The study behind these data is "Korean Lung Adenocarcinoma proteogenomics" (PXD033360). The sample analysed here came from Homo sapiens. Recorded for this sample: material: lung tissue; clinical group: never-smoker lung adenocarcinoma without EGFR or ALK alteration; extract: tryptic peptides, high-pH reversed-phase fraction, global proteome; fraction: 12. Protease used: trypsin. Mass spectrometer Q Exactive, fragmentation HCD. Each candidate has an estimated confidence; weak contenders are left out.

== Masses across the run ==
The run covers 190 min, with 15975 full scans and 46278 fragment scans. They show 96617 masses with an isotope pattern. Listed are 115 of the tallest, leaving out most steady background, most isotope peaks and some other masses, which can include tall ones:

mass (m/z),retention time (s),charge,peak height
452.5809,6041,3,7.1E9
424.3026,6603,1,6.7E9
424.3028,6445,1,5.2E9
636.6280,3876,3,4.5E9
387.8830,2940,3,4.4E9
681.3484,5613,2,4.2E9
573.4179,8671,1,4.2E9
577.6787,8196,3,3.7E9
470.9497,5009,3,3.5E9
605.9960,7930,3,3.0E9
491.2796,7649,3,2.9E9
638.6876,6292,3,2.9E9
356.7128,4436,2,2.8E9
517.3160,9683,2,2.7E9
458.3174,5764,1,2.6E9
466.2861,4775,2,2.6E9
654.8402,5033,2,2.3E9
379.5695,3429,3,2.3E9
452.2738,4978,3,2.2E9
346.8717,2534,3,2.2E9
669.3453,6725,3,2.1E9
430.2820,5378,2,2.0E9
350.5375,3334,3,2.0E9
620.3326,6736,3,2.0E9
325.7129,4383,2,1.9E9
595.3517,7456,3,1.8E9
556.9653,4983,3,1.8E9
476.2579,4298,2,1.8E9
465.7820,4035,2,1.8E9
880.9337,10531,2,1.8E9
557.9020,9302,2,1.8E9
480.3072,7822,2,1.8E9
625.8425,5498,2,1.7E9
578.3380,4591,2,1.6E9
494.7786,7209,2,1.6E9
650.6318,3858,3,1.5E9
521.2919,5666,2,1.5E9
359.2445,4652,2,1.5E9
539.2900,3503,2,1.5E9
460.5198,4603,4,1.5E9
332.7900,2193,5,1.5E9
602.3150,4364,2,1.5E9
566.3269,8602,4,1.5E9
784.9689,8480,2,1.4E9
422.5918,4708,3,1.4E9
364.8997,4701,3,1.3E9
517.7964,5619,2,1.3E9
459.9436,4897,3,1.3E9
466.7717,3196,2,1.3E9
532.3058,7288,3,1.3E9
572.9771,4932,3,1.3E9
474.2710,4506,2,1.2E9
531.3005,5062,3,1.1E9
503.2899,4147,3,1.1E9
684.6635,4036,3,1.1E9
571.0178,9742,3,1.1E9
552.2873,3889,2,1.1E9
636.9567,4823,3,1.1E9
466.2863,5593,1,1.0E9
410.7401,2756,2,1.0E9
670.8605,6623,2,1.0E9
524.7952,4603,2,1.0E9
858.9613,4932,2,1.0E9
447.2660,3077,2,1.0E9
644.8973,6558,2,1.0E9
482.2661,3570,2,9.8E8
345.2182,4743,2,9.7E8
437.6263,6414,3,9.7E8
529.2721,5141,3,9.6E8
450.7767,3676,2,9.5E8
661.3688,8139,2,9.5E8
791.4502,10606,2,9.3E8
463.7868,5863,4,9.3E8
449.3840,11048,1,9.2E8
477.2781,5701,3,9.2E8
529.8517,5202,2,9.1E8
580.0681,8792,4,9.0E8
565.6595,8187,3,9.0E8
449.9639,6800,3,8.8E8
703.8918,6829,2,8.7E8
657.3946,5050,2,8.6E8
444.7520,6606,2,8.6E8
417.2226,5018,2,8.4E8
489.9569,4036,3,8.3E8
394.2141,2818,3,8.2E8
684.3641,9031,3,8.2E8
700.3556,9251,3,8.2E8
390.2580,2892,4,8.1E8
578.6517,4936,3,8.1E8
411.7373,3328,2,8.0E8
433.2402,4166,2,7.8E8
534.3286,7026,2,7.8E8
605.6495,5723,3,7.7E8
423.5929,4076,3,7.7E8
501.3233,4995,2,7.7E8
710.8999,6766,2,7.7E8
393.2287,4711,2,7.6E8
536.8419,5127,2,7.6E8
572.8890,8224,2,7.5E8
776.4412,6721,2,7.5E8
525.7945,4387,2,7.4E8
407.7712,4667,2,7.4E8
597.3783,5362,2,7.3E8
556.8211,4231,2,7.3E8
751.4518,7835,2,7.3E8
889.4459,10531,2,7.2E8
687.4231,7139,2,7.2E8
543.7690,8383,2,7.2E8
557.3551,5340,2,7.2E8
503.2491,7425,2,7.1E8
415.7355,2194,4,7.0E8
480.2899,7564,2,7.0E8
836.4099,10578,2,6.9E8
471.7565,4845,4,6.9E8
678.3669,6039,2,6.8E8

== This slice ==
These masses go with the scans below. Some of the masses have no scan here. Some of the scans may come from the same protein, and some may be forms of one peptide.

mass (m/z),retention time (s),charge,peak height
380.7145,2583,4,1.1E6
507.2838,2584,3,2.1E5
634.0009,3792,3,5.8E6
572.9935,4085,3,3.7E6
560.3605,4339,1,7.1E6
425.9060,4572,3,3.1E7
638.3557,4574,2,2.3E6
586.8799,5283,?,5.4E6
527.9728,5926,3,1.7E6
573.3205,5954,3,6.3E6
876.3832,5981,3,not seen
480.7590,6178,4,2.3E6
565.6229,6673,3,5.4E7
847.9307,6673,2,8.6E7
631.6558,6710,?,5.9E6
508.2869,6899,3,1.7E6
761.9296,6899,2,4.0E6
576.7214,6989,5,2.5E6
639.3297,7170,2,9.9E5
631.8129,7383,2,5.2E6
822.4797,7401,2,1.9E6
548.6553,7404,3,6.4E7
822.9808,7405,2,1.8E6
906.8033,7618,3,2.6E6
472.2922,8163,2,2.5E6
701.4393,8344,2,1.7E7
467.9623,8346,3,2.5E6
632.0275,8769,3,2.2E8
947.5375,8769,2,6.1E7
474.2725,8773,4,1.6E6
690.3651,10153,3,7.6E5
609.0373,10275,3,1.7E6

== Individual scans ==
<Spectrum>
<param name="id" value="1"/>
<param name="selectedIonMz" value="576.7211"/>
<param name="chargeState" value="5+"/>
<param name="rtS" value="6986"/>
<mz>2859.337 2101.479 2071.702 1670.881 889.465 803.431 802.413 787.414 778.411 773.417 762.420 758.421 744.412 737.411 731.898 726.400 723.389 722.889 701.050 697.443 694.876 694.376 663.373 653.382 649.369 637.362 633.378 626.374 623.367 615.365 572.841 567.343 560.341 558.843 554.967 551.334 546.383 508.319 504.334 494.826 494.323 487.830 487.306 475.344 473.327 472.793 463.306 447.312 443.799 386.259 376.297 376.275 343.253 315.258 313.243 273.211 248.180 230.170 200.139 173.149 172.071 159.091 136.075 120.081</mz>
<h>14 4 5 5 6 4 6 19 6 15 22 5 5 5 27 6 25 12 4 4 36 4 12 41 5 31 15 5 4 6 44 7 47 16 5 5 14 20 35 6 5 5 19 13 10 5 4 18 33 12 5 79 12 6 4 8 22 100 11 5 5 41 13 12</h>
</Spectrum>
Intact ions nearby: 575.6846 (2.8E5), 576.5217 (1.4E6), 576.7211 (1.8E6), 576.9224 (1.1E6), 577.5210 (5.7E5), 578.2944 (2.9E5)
Peak annotations: 376.28 is y1; 504.33 is y2; 633.38 is y3; 762.42 is y4; 560.34 is y5 2+; 653.38 is y6 2+; 803.43 is y9 2+; 343.25 is b1; 443.80 is b3 2+; 508.32 is b4 2+; 572.84 is b5 2+; 637.36 is b6 2+; 694.88 is b7 2+; 723.39 is b8 2+; 787.41 is b9 2+; 487.31 is y2-NH3; 615.37 is y3-H2O; 744.41 is y4-H2O; 551.33 is y5-H2O 2+; 737.41 is y8-NH3 2+; 778.41 is b9-H2O 2+; 315.26 is a1; 159.09 is immonium W; 230.17 is intact tag
Match: [+229.1629]-LWK[+229.1629]EEEDGQWK[+229.1629]EEQK[+229.1629] as its M+1 isotope
Estimated confidence: 99%
Could also be: n/a
Source protein: Protein SEC13 homolog (SEC13, P55735)

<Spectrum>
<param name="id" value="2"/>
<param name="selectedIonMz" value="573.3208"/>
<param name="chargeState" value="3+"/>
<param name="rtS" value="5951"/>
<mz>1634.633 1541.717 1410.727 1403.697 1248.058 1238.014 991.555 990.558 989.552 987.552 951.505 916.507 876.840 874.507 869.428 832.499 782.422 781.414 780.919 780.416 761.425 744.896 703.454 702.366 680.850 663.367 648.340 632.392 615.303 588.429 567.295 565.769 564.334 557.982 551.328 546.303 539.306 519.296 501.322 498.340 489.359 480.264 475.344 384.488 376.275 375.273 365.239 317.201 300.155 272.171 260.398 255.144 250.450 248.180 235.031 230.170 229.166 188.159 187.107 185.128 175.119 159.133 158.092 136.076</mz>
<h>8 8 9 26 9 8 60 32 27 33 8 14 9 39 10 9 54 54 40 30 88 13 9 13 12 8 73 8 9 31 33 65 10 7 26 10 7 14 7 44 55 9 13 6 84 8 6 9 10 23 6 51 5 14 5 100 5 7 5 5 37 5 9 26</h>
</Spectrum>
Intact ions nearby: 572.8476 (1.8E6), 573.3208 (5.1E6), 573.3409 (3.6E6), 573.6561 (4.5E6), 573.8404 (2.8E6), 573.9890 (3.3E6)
Peak annotations: 376.28 is y1; 489.36 is y2; 588.43 is y3; 703.45 is y4; 832.50 is y5; 663.37 is y9 2+; 480.26 is b2; 567.30 is b3; 565.77 is b7 2+; 615.30 is b8 2+; 869.43 is b5-NH3; 365.24 is a1; 539.31 is a3; 136.08 is immonium Y; 230.17 is intact tag
Match: [+229.1629]-YSSYREDVLK[+229.1629]
Estimated confidence: 99%
Could also be: n/a
Source protein: Inositol 1,4,5-trisphosphate-gated calcium channel ITPR2 (ITPR2, Q14571)

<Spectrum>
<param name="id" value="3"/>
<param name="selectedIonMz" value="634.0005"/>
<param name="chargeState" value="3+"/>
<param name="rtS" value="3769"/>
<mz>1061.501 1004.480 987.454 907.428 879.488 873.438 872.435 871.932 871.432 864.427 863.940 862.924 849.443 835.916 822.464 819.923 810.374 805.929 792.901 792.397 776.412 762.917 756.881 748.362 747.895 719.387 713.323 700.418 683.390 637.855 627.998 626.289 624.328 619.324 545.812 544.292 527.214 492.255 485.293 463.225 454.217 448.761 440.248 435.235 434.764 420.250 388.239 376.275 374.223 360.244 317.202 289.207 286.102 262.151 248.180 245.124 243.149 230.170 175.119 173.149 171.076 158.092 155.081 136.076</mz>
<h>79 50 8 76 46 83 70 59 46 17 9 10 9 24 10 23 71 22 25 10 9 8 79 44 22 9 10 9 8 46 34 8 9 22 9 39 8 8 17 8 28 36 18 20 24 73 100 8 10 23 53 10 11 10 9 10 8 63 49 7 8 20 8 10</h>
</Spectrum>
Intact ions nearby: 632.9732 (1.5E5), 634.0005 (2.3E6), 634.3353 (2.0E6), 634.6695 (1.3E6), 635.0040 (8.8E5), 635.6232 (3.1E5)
Peak annotations: 175.12 is y1; 262.15 is y2; 463.23 is y5; 626.29 is y6; 713.32 is y7; 810.37 is y8; 907.43 is y9; 454.22 is y9 2+; 1004.48 is y10; 1061.50 is y11; 756.88 is y15 2+; 792.40 is y16 2+; 317.20 is b1; 388.24 is b2; 485.29 is b3; 683.39 is b5; 420.25 is b6 2+; 448.76 is b7 2+; 545.81 is b9 2+; 637.86 is b11 2+; 719.39 is b12 2+; 747.90 is b13 2+; 776.41 is b14 2+; 819.92 is b15 2+; 158.09 is y1-NH3; 245.12 is y2-NH3; 987.45 is y10-NH3; 748.36 is y15-NH3 2+; 822.46 is b6-NH3; 879.49 is b7-NH3; 440.25 is b7-NH3 2+; 289.21 is a1; 360.24 is a2; 628.00 is prec-H2O 3+; 155.08 is internal GP; 136.08 is immonium Y; 230.17 is intact tag
Match: [+229.1629]-SAPPTRGPPPSYGGSSR
Estimated confidence: 99%
Could also be: n/a
Source protein: RNA-binding motif protein, X chromosome (RBMX, P38159)

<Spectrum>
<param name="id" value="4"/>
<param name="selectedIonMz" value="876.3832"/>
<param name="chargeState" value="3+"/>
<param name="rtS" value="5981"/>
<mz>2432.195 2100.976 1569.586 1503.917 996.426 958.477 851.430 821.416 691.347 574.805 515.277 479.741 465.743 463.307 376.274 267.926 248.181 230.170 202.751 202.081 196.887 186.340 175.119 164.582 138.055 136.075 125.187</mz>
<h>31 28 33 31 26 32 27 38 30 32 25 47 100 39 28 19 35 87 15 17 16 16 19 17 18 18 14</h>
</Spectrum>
Peak annotations: none
Match: unidentified

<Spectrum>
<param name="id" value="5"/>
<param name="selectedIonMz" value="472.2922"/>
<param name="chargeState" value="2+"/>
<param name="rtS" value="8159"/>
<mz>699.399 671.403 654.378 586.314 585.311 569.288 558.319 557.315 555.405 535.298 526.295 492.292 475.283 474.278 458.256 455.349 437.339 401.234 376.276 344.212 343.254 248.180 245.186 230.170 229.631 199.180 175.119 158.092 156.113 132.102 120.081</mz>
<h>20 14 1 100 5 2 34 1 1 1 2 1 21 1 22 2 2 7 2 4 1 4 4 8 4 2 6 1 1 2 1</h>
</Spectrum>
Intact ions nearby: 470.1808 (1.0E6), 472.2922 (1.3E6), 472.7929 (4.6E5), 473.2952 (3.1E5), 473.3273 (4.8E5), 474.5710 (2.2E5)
Peak annotations: 132.10 is y1; 245.19 is y2; 344.21 is b1; 401.23 is b2; 458.26 is b3; 586.31 is b4; 699.40 is b5; 569.29 is b4-NH3; 558.32 is a4; 671.40 is a5; 230.17 is intact tag
Match: [+229.1629]-NGGQILI
Estimated confidence: 99%
Could also be: n/a
Source protein: Protein SEC13 homolog (SEC13, P55735)

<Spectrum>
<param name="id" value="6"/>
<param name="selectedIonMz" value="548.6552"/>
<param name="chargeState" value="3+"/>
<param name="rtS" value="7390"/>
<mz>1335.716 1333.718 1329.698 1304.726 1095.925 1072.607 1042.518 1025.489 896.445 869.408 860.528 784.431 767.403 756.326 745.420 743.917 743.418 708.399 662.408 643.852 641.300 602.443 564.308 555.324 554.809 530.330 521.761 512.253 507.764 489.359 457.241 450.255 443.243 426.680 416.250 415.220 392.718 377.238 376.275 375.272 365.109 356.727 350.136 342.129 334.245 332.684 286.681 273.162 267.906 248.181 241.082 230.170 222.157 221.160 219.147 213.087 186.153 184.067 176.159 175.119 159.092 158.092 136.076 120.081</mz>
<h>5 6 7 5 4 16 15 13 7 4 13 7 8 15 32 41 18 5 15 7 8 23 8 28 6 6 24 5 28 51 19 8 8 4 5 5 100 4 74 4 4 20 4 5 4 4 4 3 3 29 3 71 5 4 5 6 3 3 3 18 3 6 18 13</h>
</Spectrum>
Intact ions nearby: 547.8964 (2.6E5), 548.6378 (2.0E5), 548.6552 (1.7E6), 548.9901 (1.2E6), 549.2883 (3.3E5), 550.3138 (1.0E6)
Peak annotations: 376.28 is y1; 489.36 is y2; 602.44 is y3; 860.53 is y5; 1072.61 is y7; 416.25 is b1; 286.68 is b2 2+; 784.43 is b4; 392.72 is b4 2+; 457.24 is b5 2+; 1042.52 is b6; 521.76 is b6 2+; 555.32 is b2-NH3; 767.40 is b4-NH3; 896.45 is b5-NH3; 1025.49 is b6-NH3; 213.09 is internal PD; 342.13 is internal PDE; 159.09 is immonium W; 230.17 is intact tag
Match: [+229.1629]-WRPDEEILK[+229.1629]
Estimated confidence: 99%
Could also be: n/a
Source protein: RNA-binding protein RO60 (RO60, P10155)

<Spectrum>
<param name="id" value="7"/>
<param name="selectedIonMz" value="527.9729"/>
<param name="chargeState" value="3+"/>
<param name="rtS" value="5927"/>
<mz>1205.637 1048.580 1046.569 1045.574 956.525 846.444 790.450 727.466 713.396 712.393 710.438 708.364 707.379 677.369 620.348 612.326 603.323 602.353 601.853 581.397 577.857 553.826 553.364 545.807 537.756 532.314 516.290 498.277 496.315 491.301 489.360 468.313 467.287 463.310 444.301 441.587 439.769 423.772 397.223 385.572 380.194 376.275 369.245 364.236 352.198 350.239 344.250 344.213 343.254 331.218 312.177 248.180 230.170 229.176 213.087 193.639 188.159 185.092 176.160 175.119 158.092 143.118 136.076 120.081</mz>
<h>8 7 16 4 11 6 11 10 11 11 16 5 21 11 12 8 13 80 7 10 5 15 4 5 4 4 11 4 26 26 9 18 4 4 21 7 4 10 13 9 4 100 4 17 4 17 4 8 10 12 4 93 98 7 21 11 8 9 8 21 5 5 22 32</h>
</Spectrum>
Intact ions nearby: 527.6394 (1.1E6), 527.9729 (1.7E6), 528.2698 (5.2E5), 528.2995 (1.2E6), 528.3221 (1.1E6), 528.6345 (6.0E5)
Peak annotations: 376.28 is y1; 491.30 is y2; 620.35 is y3; 707.38 is y4; 193.64 is b1 2+; 727.47 is b4; 364.24 is b4 2+; 545.81 is b7 2+; 1205.64 is b8; 603.32 is b8 2+; 468.31 is b2-NH3; 581.40 is b3-NH3; 710.44 is b4-NH3; 120.08 is immonium F; 230.17 is intact tag
Match: [+229.1629]-RVIEFSEDK[+229.1629] as its M+1 isotope
Estimated confidence: 99%
Could also be: n/a
Source protein: Tight junction-associated protein 1 (TJAP1, Q5JTD0)

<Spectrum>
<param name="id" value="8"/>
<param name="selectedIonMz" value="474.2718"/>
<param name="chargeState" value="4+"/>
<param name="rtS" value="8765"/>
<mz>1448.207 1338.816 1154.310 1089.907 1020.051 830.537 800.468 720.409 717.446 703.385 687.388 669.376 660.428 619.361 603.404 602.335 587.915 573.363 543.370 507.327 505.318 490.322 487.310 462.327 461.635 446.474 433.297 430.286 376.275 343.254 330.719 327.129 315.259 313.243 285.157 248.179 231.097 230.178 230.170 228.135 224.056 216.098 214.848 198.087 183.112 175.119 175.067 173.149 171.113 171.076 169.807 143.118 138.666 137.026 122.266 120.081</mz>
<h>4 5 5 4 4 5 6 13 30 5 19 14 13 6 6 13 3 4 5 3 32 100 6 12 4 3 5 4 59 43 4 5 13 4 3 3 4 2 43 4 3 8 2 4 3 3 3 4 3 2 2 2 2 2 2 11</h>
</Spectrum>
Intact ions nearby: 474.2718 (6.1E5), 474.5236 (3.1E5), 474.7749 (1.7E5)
Peak annotations: 376.28 is y1; 505.32 is y2; 619.36 is y3; 720.41 is y4; 343.25 is b1; 490.32 is b2; 603.40 is b3; 660.43 is b4; 717.45 is b5; 830.54 is b6; 487.31 is y2-H2O; 602.34 is y3-NH3; 703.39 is y4-NH3; 315.26 is a1; 462.33 is a2; 143.12 is internal IG-CO; 171.11 is internal IG; 198.09 is internal NT-H2O; 216.10 is internal NT; 228.14 is internal LN; 231.10 is internal TE; 285.16 is internal GLN; 120.08 is immonium F; 230.17 is intact tag
Match: [+229.1629]-LFIGGLNTETNEK[+229.1629]
Estimated confidence: 99%
Could also be: n/a
Source protein: RNA-binding motif protein, X chromosome (RBMX, P38159) (or a close relative)

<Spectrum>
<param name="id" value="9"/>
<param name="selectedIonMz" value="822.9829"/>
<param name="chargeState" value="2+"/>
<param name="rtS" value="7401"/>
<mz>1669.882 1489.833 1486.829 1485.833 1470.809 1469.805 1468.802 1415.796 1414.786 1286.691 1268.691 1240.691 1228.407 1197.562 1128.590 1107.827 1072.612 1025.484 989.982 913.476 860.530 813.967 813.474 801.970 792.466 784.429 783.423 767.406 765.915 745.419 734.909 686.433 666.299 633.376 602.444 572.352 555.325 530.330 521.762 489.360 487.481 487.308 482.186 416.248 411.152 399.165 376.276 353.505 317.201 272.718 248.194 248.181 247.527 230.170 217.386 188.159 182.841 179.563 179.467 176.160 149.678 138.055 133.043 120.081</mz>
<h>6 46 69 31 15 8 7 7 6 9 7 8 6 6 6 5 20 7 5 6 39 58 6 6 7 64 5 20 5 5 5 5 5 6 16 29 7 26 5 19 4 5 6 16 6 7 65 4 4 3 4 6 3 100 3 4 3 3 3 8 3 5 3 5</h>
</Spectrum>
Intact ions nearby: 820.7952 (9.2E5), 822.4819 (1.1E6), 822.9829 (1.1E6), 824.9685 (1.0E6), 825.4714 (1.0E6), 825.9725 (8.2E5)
Peak annotations: 376.28 is y1; 489.36 is y2; 602.44 is y3; 860.53 is y5; 1072.61 is y7; 416.25 is b1; 572.35 is b2; 784.43 is b4; 913.48 is b5; 521.76 is b6 2+; 1268.69 is b8; 555.33 is b2-NH3; 767.41 is b4-NH3; 1025.48 is b6-NH3; 1240.69 is a8; 813.47 is prec-H2O 2+; 813.97 is prec-NH3 2+; 230.17 is intact tag
Match: [+229.1629]-WRPDEEILK[+229.1629] as its M+1 isotope
Estimated confidence: 99%
Could also be: n/a
Source protein: RNA-binding protein RO60 (RO60, P10155)

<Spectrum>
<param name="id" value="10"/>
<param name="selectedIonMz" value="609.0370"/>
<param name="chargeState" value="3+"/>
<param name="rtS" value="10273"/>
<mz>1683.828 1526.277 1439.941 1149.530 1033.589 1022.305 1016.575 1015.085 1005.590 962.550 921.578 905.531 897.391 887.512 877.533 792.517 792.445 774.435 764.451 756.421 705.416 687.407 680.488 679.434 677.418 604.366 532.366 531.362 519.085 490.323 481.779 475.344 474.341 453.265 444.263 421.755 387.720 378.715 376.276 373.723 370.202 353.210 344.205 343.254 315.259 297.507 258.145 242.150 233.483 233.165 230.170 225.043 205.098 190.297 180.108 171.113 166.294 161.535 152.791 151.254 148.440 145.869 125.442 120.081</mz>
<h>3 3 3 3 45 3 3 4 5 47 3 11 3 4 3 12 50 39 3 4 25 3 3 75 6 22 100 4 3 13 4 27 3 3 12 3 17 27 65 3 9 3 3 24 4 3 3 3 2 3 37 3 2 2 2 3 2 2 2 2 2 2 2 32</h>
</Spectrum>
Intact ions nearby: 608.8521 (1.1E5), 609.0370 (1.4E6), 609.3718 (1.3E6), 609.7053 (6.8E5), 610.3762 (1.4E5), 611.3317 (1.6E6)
Peak annotations: 376.28 is y1; 475.34 is y2; 532.37 is y3; 679.43 is y4; 792.52 is y5; 343.25 is b1; 490.32 is b2; 604.37 is b3; 705.42 is b4; 792.45 is b5; 905.53 is b6; 962.55 is b7; 1033.59 is b8; 687.41 is b4-H2O; 774.44 is b5-H2O; 887.51 is b6-H2O; 315.26 is a1; 677.42 is a4; 764.45 is a5; 877.53 is a6; 1005.59 is a8; 171.11 is internal LG; 205.10 is internal FG; 242.15 is internal LGA; 258.15 is internal SLG; 120.08 is immonium F; 230.17 is intact tag
Match: [+229.1629]-IFNTSLGAIFGVK[+229.1629]
Estimated confidence: 99%
Could also be: n/a
Source protein: Sulfide:quinone oxidoreductase, mitochondrial (SQOR, Q9Y6N5)

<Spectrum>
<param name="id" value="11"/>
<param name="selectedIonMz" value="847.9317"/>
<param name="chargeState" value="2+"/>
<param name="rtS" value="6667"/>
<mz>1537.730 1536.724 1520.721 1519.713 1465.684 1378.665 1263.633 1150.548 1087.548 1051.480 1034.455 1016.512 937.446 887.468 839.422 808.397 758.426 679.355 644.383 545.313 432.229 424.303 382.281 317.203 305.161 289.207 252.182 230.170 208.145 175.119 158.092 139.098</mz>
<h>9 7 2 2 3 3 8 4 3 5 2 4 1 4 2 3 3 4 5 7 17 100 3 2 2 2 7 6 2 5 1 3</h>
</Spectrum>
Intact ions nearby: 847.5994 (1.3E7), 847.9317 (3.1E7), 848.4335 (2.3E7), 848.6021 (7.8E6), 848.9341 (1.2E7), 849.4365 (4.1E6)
Peak annotations: 175.12 is y1; 679.36 is y6; 808.40 is y7; 937.45 is y8; 1051.48 is y9; 1150.55 is y10; 1263.63 is y11; 1378.67 is y12; 317.20 is b1; 432.23 is b2; 545.31 is b3; 644.38 is b4; 758.43 is b5; 887.47 is b6; 1016.51 is b7; 1087.55 is b8; 158.09 is y1-NH3; 305.16 is y2-NH3; 1034.46 is y9-NH3; 289.21 is a1; 839.42 is prec-NH3 2+; 230.17 is intact tag
Match: [+229.1629]-SDLVNEEATGQFR
Estimated confidence: 99%
Could also be: n/a
Source protein: Cell adhesion molecule CEACAM5 (CEACAM5, P06731)

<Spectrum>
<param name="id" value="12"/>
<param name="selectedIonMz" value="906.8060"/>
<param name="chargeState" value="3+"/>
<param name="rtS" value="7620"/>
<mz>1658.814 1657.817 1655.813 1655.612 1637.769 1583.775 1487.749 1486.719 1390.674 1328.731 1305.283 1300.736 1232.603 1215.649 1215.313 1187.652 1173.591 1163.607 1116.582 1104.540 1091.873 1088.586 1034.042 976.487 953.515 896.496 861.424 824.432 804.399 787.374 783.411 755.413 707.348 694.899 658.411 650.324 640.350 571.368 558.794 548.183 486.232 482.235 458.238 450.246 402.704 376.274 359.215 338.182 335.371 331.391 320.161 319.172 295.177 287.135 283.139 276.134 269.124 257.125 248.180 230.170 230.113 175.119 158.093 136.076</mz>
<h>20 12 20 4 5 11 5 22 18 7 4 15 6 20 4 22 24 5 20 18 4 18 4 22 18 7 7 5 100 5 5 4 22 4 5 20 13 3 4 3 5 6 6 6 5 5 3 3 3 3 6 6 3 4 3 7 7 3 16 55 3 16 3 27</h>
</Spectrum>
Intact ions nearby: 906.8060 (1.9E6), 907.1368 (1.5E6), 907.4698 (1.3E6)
Peak annotations: 175.12 is y1; 319.17 is y3; 482.24 is y4; 650.32 is y6; 707.35 is y7; 804.40 is y8; 402.70 is y8 2+; 976.49 is y10; 1104.54 is y11; 1232.60 is y12; 1390.67 is y14; 783.41 is b7; 896.50 is b8; 953.52 is b9; 1116.58 is b10; 558.79 is b10 2+; 1215.65 is b11; 1328.73 is b12; 158.09 is y1-NH3; 787.37 is y8-NH3; 1486.72 is y15-NH3; 755.41 is a7; 1088.59 is a10; 1187.65 is a11; 1300.74 is a12; 230.11 is internal TQ; 257.13 is internal QQ; 269.12 is internal GTQ-H2O; 287.14 is internal GTQ; 320.16 is internal GYV; 486.23 is internal PGPAY; 136.08 is immonium Y
Match: VDGNRQIIGYVIGTQQATPGPAYSGR
Estimated confidence: 99%
Could also be: n/a
Source protein: Cell adhesion molecule CEACAM5 (CEACAM5, P06731)

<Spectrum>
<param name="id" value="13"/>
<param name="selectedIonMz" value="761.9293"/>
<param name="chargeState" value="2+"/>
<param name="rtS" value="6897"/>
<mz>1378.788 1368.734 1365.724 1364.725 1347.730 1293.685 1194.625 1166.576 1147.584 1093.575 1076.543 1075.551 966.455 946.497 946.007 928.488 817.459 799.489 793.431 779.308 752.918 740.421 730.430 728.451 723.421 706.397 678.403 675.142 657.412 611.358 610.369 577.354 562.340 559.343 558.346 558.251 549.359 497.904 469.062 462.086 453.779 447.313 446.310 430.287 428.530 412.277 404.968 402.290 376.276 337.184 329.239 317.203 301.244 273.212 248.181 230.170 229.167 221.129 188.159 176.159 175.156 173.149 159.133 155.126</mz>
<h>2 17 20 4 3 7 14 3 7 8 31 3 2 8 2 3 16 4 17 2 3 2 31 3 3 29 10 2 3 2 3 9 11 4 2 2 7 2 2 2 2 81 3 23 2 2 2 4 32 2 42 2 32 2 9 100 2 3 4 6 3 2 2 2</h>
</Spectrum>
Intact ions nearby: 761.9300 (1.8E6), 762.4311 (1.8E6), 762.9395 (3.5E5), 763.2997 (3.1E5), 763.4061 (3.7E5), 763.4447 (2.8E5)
Peak annotations: 376.28 is y1; 447.31 is y2; 562.34 is y3; 730.43 is y5; 817.46 is y6; 946.50 is y7; 1093.58 is y8; 1194.63 is y9; 329.24 is b1; 430.29 is b2; 577.35 is b3; 706.40 is b4; 793.43 is b5; 1076.54 is b8; 1147.58 is b9; 928.49 is y7-H2O; 412.28 is b2-H2O; 559.34 is b3-H2O; 301.24 is a1; 402.29 is a2; 549.36 is a3; 678.40 is a4; 752.92 is prec-H2O 2+; 230.17 is intact tag
Match: [+229.1629]-VTFESPADAK[+229.1629]
Estimated confidence: 99%
Could also be: n/a
Source protein: RNA-binding motif protein, X chromosome (RBMX, P38159) (or a close relative)

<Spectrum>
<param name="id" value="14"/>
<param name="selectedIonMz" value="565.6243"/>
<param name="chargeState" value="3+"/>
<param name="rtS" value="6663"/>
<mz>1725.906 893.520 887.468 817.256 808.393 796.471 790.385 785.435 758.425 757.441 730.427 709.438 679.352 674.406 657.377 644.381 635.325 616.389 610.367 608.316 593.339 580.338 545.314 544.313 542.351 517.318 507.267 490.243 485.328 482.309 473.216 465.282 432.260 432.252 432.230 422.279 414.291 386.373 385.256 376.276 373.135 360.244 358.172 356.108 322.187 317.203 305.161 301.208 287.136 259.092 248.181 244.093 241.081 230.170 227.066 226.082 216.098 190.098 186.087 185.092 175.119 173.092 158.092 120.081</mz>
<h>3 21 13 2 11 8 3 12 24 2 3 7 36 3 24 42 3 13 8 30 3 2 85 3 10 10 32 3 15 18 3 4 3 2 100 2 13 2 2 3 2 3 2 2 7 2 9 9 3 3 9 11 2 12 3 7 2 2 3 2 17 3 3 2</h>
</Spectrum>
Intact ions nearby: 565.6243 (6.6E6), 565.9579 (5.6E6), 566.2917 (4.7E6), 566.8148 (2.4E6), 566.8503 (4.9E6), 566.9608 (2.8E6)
The same neutral mass as scan 11, at another charge and at about the same time. Recurring here: that scan's b2, b3, b4, b5, b6, y1, y6 and y7.
Peak annotations: 175.12 is y1; 322.19 is y2; 507.27 is y4; 608.32 is y5; 679.35 is y6; 808.39 is y7; 317.20 is b1; 432.23 is b2; 545.31 is b3; 644.38 is b4; 758.43 is b5; 887.47 is b6; 158.09 is y1-NH3; 305.16 is y2-NH3; 490.24 is y4-NH3; 790.39 is y7-H2O; 517.32 is a3; 616.39 is a4; 730.43 is a5; 173.09 is internal AT; 186.09 is internal GQ; 216.10 is internal NE-CO; 226.08 is internal NE-H2O; 241.08 is internal EE-H2O; 244.09 is internal NE; 259.09 is internal EE; 287.14 is internal TGQ; 358.17 is internal ATGQ; 373.14 is internal NEE; 120.08 is immonium F; 230.17 is intact tag
Match: [+229.1629]-SDLVNEEATGQFR
Estimated confidence: 99%
Could also be: n/a
Source protein: Cell adhesion molecule CEACAM5 (CEACAM5, P06731)

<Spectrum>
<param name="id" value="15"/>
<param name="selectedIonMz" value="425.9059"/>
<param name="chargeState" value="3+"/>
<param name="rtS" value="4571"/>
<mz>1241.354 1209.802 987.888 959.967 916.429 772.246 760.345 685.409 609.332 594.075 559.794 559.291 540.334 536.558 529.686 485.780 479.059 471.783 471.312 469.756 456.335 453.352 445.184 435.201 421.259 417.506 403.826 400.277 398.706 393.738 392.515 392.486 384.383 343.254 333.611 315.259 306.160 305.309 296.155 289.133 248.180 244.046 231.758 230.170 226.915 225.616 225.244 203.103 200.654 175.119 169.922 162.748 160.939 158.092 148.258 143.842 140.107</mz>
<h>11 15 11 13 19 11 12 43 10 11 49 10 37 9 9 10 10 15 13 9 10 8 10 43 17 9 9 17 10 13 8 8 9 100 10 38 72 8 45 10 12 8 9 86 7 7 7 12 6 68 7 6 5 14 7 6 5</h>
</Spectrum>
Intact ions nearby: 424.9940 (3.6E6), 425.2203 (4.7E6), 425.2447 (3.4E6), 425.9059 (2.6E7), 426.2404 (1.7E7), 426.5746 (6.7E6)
Peak annotations: 175.12 is y1; 306.16 is y2; 435.20 is y3; 296.16 is y4 2+; 343.25 is b1; 456.34 is b2; 685.41 is b4; 421.26 is b5 2+; 485.78 is b6 2+; 158.09 is y1-NH3; 289.13 is y2-NH3; 916.43 is y7-NH3; 315.26 is a1; 230.17 is intact tag
Match: [+229.1629]-IINDREMR
Estimated confidence: 99%
Could also be: n/a
Source protein: ADP-ribosylation factor 6 (ARF6, P62330)

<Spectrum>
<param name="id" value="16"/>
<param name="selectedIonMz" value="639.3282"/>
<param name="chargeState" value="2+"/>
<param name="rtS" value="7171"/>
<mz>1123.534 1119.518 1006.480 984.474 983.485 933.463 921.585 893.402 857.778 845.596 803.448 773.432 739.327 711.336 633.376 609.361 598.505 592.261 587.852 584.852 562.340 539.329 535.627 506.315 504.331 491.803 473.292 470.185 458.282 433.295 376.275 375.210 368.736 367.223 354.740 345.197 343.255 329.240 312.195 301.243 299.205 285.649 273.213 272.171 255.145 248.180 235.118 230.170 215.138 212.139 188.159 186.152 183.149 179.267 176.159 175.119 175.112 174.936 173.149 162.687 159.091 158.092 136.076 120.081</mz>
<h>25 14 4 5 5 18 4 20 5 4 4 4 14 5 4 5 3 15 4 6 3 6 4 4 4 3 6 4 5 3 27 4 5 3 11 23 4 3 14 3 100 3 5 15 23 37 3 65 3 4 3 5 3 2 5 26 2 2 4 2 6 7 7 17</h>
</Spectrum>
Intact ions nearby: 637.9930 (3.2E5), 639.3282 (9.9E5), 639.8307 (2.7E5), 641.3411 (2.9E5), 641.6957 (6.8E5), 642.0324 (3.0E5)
Peak annotations: 175.12 is y1; 272.17 is y2; 539.33 is y5; 773.43 is y7; 933.46 is y8; 345.20 is b1; 592.26 is b3; 739.33 is b4; 893.40 is b6; 1006.48 is b7; 158.09 is y1-NH3; 255.15 is y2-NH3; 711.34 is a4; 120.08 is immonium F; 230.17 is intact tag
Match: [+229.1629]-DC[+57.0215]SFPGLPR
Estimated confidence: 99%
Could also be: n/a
Source protein: E3 ubiquitin ligase TRAF3IP2 (TRAF3IP2, O43734)

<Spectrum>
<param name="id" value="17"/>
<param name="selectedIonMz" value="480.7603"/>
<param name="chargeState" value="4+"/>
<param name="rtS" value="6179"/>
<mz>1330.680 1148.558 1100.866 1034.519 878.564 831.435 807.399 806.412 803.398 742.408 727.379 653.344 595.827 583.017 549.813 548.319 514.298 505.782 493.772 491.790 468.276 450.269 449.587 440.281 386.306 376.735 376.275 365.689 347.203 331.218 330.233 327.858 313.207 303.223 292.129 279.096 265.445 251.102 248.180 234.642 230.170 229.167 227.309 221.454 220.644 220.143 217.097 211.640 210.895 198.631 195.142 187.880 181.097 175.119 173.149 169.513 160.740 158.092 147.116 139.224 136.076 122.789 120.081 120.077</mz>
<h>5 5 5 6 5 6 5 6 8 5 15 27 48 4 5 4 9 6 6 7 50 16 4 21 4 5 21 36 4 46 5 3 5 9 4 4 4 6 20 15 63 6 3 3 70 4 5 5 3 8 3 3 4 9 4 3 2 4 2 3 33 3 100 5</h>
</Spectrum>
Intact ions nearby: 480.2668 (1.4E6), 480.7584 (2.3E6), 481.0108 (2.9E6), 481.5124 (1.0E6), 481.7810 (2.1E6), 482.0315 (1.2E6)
Peak annotations: 376.28 is y1; 376.74 is y4 2+; 450.27 is y5 2+; 514.30 is y6 2+; 595.83 is y7 2+; 653.34 is y8 2+; 331.22 is b1; 468.28 is b2; 234.64 is b2 2+; 365.69 is b4 2+; 505.78 is y6-NH3 2+; 303.22 is a1; 440.28 is a2; 251.10 is internal DY-CO; 279.10 is internal DY; 292.13 is internal YQ; 120.08 is immonium F; 136.08 is immonium Y; 230.17 is intact tag
Match: [+229.1629]-THFDYQFGYRK[+229.1629]
Estimated confidence: 99%
Could also be: n/a
Source protein: La-related protein 1 (LARP1, Q6PKG0)

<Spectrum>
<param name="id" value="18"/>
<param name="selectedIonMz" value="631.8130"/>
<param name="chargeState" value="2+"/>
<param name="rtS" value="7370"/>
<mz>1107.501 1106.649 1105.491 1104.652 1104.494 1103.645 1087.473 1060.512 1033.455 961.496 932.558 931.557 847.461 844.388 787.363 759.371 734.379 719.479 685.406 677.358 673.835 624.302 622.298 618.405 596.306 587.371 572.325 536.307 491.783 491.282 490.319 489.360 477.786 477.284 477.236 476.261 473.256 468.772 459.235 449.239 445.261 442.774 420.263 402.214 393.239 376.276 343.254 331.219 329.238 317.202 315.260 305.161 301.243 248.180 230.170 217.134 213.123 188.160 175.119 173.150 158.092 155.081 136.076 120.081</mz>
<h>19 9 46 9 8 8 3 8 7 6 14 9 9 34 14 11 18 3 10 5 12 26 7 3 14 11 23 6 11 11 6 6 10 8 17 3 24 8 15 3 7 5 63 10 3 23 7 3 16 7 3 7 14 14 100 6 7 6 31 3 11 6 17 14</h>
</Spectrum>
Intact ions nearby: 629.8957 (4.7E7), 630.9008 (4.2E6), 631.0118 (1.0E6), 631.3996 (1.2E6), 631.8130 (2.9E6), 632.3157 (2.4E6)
Peak annotations: 175.12 is y1; 476.26 is y4; 317.20 is b1; 477.24 is b2; 624.30 is b3; 787.36 is b4; 844.39 is b5; 158.09 is y1-NH3; 305.16 is y2-NH3; 402.21 is y3-NH3; 459.24 is y4-NH3; 622.30 is y5-NH3; 449.24 is a2; 596.31 is a3; 759.37 is a4; 120.08 is immonium F; 136.08 is immonium Y; 230.17 is intact tag
Match: [+229.1629]-SC[+57.0215]FYGPFR
Estimated confidence: 99%
Could also be: n/a
Source protein: Delta-aminolevulinic acid dehydratase (ALAD, P13716)

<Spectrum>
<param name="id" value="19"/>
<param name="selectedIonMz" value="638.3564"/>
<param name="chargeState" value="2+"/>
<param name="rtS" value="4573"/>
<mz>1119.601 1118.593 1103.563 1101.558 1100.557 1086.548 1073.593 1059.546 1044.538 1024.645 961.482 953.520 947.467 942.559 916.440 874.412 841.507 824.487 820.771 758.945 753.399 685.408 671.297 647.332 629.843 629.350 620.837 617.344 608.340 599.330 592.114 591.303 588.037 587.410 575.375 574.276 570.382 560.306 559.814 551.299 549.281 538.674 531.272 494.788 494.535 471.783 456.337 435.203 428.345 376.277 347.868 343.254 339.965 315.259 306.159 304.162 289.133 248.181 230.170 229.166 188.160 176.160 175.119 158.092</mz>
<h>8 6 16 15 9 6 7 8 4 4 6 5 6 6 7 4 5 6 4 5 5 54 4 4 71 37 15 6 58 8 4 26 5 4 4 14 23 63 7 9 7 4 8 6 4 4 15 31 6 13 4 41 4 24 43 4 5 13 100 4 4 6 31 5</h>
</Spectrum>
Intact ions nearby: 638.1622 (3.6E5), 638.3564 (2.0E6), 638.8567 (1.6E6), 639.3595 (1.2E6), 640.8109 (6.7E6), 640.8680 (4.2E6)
The same neutral mass as scan 15, at another charge and at about the same time. Recurring here: scan 15's b1, b2, b4, y1, y2 and y3.
Peak annotations: 175.12 is y1; 306.16 is y2; 435.20 is y3; 591.30 is y4; 343.25 is b1; 456.34 is b2; 570.38 is b3; 685.41 is b4; 841.51 is b5; 551.30 is b7 2+; 158.09 is y1-NH3; 289.13 is y2-NH3; 574.28 is y4-NH3; 824.49 is b5-NH3; 953.52 is b6-NH3; 315.26 is a1; 428.35 is a2; 629.35 is prec-H2O 2+; 629.84 is prec-NH3 2+; 230.17 is intact tag
Match: [+229.1629]-IINDREMR
Estimated confidence: 99%
Could also be: n/a
Source protein: ADP-ribosylation factor 6 (ARF6, P62330)

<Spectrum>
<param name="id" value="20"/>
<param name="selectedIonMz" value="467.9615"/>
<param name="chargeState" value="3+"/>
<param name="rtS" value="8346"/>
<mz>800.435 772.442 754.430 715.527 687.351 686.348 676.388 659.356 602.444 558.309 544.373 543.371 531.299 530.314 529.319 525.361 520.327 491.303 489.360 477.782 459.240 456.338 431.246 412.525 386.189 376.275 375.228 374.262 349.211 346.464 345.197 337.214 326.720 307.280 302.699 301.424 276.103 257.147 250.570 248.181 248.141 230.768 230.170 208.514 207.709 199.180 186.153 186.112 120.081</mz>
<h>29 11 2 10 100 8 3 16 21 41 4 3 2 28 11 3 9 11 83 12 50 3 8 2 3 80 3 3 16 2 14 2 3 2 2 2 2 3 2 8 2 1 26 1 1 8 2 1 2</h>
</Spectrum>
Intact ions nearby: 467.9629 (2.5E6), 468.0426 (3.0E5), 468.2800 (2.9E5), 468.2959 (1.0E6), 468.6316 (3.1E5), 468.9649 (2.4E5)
Peak annotations: 376.28 is y1; 489.36 is y2; 602.44 is y3; 715.53 is y4; 345.20 is b1; 459.24 is b2; 558.31 is b3; 687.35 is b4; 800.44 is b5; 431.25 is a2; 530.31 is a3; 659.36 is a4; 772.44 is a5; 230.17 is intact tag
Match: [+229.1629]-DNVELILK[+229.1629]
Estimated confidence: 99%
Could also be: n/a
Source protein: ARF GTPase-activating protein GIT2 (GIT2, Q14161)

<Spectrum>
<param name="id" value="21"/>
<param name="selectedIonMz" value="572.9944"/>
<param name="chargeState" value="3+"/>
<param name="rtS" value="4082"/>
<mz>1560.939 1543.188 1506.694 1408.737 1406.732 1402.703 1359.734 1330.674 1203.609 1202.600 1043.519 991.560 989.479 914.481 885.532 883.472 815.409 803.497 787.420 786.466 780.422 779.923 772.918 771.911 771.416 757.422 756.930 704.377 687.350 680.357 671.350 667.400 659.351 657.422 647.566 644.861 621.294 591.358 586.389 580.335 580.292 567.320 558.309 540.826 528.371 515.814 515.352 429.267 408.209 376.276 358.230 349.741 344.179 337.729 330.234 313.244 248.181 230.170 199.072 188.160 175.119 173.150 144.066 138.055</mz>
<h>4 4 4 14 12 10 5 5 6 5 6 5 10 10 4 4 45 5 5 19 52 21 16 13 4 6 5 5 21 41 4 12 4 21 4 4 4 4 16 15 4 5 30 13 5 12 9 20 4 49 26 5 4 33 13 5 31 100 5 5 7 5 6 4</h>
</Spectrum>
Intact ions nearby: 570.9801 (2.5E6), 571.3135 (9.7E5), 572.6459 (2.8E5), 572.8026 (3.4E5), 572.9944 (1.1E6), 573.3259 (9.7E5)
Peak annotations: 376.28 is y1; 337.73 is y4 2+; 803.50 is y5; 515.81 is y7 2+; 580.34 is y8 2+; 644.86 is y9 2+; 1359.73 is y10; 358.23 is b1; 429.27 is b2; 558.31 is b3; 687.35 is b4; 815.41 is b5; 914.48 is b6; 1043.52 is b7; 671.35 is b10 2+; 515.35 is y2-NH3; 586.39 is y3-NH3; 657.42 is y4-NH3; 786.47 is y5-NH3; 885.53 is y6-NH3; 330.23 is a1; 787.42 is a5; 567.32 is prec-NH3 3+; 230.17 is intact tag
Match: [+229.1629]-QAEEQVEAARK[+229.1629]
Estimated confidence: 99%
Could also be: n/a
Source protein: Helicase SRCAP (SRCAP, Q6ZRS2)

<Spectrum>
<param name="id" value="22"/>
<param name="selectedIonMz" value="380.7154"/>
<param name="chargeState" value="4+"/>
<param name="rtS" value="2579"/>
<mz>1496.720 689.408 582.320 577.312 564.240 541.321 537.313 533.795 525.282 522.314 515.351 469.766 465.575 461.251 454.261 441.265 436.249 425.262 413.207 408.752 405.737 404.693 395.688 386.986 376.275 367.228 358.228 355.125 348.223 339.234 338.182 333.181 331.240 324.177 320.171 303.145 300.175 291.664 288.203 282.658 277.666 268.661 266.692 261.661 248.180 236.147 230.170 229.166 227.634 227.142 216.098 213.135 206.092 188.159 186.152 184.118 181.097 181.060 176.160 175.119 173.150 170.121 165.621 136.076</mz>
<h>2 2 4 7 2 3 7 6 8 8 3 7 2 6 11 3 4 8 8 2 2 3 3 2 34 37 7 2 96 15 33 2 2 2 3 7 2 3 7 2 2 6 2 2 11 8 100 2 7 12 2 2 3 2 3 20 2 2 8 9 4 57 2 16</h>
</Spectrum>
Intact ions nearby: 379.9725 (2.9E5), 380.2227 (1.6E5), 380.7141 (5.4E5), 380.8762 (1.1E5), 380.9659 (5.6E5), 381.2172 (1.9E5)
Peak annotations: 376.28 is y1; 266.69 is y2 2+; 348.22 is y3 2+; 405.74 is y4 2+; 469.77 is y5 2+; 533.80 is y6 2+; 577.31 is y7 2+; 367.23 is b1; 184.12 is b1 2+; 454.26 is b2; 227.63 is b2 2+; 582.32 is b3; 291.66 is b3 2+; 413.21 is b5 2+; 515.35 is y2-NH3; 461.25 is y5-NH3 2+; 525.28 is y6-NH3 2+; 436.25 is b2-H2O; 282.66 is b3-H2O 2+; 404.69 is b5-NH3 2+; 339.23 is a1; 216.10 is internal SQ; 320.17 is internal YR; 136.08 is immonium Y; 230.17 is intact tag
Match: [+229.1629]-HSQQDYRK[+229.1629]
Estimated confidence: 99%
Could also be: n/a
Source protein: Inositol 1,4,5-trisphosphate-gated calcium channel ITPR2 (ITPR2, Q14571) (or a close relative)

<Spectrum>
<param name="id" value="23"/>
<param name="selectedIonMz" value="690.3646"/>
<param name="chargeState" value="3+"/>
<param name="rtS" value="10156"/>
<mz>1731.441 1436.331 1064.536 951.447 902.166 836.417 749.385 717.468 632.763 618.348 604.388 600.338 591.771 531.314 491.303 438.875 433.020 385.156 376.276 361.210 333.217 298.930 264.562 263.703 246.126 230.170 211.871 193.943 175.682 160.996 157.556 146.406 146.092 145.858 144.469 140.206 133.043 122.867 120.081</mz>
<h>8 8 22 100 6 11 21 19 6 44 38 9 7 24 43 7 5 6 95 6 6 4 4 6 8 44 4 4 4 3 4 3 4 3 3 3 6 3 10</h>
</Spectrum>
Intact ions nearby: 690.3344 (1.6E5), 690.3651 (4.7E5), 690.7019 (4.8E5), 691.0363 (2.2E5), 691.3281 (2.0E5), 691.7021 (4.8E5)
Peak annotations: 376.28 is y1; 491.30 is y2; 604.39 is y3; 717.47 is y4; 361.21 is b1; 531.31 is b3; 618.35 is b4; 749.39 is b5; 836.42 is b6; 951.45 is b7; 1064.54 is b8; 600.34 is b4-H2O; 333.22 is a1; 133.04 is immonium C(cam); 230.17 is intact tag
Match: [+229.1629]-MGISMSDIQC[+57.0215]LLDK[+229.1629]
Estimated confidence: 99%
Could also be: n/a
Source protein: Inositol 1,4,5-trisphosphate-gated calcium channel ITPR2 (ITPR2, Q14571)

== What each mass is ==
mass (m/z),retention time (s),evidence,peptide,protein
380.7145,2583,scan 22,[+229.1629]-HSQQDYRK[+229.1629],ITPR2 (or a close relative)
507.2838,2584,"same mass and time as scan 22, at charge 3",[+229.1629]-HSQQDYRK[+229.1629],ITPR2 (or a close relative)
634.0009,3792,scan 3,[+229.1629]-SAPPTRGPPPSYGGSSR,RBMX
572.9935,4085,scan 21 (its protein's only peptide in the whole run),[+229.1629]-QAEEQVEAARK[+229.1629],SRCAP (rests on one peptide)
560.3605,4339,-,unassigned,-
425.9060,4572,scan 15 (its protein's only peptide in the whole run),[+229.1629]-IINDREMR,ARF6 (rests on one peptide)
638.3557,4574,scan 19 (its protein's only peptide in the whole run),[+229.1629]-IINDREMR,ARF6 (rests on one peptide)
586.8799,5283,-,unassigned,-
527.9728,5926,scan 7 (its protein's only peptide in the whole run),[+229.1629]-RVIEFSEDK[+229.1629] as its M+1 isotope,TJAP1 (rests on one peptide)
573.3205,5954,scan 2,[+229.1629]-YSSYREDVLK[+229.1629],ITPR2
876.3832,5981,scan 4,unassigned,-
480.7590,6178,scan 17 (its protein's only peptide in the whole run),[+229.1629]-THFDYQFGYRK[+229.1629],LARP1 (rests on one peptide)
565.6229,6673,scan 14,[+229.1629]-SDLVNEEATGQFR,CEACAM5
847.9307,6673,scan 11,[+229.1629]-SDLVNEEATGQFR,CEACAM5
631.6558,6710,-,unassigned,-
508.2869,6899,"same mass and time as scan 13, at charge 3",[+229.1629]-VTFESPADAK[+229.1629],RBMX (or a close relative)
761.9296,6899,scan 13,[+229.1629]-VTFESPADAK[+229.1629],RBMX (or a close relative)
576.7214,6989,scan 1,[+229.1629]-LWK[+229.1629]EEEDGQWK[+229.1629]EEQK[+229.1629] as its M+1 isotope,SEC13
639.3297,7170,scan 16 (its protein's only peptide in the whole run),[+229.1629]-DC[+57.0215]SFPGLPR,TRAF3IP2 (rests on one peptide)
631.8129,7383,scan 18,[+229.1629]-SC[+57.0215]FYGPFR,ALAD
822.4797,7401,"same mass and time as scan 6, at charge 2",[+229.1629]-WRPDEEILK[+229.1629],RO60
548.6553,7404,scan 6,[+229.1629]-WRPDEEILK[+229.1629],RO60
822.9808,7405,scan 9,[+229.1629]-WRPDEEILK[+229.1629] as its M+1 isotope,RO60
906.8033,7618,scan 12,VDGNRQIIGYVIGTQQATPGPAYSGR,CEACAM5
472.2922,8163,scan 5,[+229.1629]-NGGQILI,SEC13
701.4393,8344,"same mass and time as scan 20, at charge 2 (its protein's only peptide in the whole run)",[+229.1629]-DNVELILK[+229.1629],GIT2 (rests on one peptide)
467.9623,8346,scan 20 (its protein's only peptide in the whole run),[+229.1629]-DNVELILK[+229.1629],GIT2 (rests on one peptide)
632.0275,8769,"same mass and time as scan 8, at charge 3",[+229.1629]-LFIGGLNTETNEK[+229.1629],RBMX (or a close relative)
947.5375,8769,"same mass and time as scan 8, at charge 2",[+229.1629]-LFIGGLNTETNEK[+229.1629],RBMX (or a close relative)
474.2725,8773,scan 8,[+229.1629]-LFIGGLNTETNEK[+229.1629],RBMX (or a close relative)
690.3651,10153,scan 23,[+229.1629]-MGISMSDIQC[+57.0215]LLDK[+229.1629],ITPR2
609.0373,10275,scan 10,[+229.1629]-IFNTSLGAIFGVK[+229.1629],SQOR

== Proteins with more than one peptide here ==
- Scans 1 and 5: 2 peptides of Protein SEC13 homolog (SEC13, P55735). These scans cover residues 44-50 and 193-207 of its 322 residues.
- Scans 2, 22 and 23: 3 peptides of Inositol 1,4,5-trisphosphate-gated calcium channel ITPR2 (ITPR2, Q14571). These scans cover residues 226-235, 562-569 and 1738-1751 of its 2701 residues. 1 of the peptides could also come from a close relative.
- Scans 3, 8 and 13: 3 peptides of RNA-binding motif protein, X chromosome (RBMX, P38159). These scans cover residues 10-22, 54-63 and 293-309 of its 391 residues. 2 of the peptides could also come from a close relative.
- Scans 11, 12 and 14: 2 peptides of Cell adhesion molecule CEACAM5 (CEACAM5, P06731). These scans cover residues 73-98 and 127-139 of its 702 residues.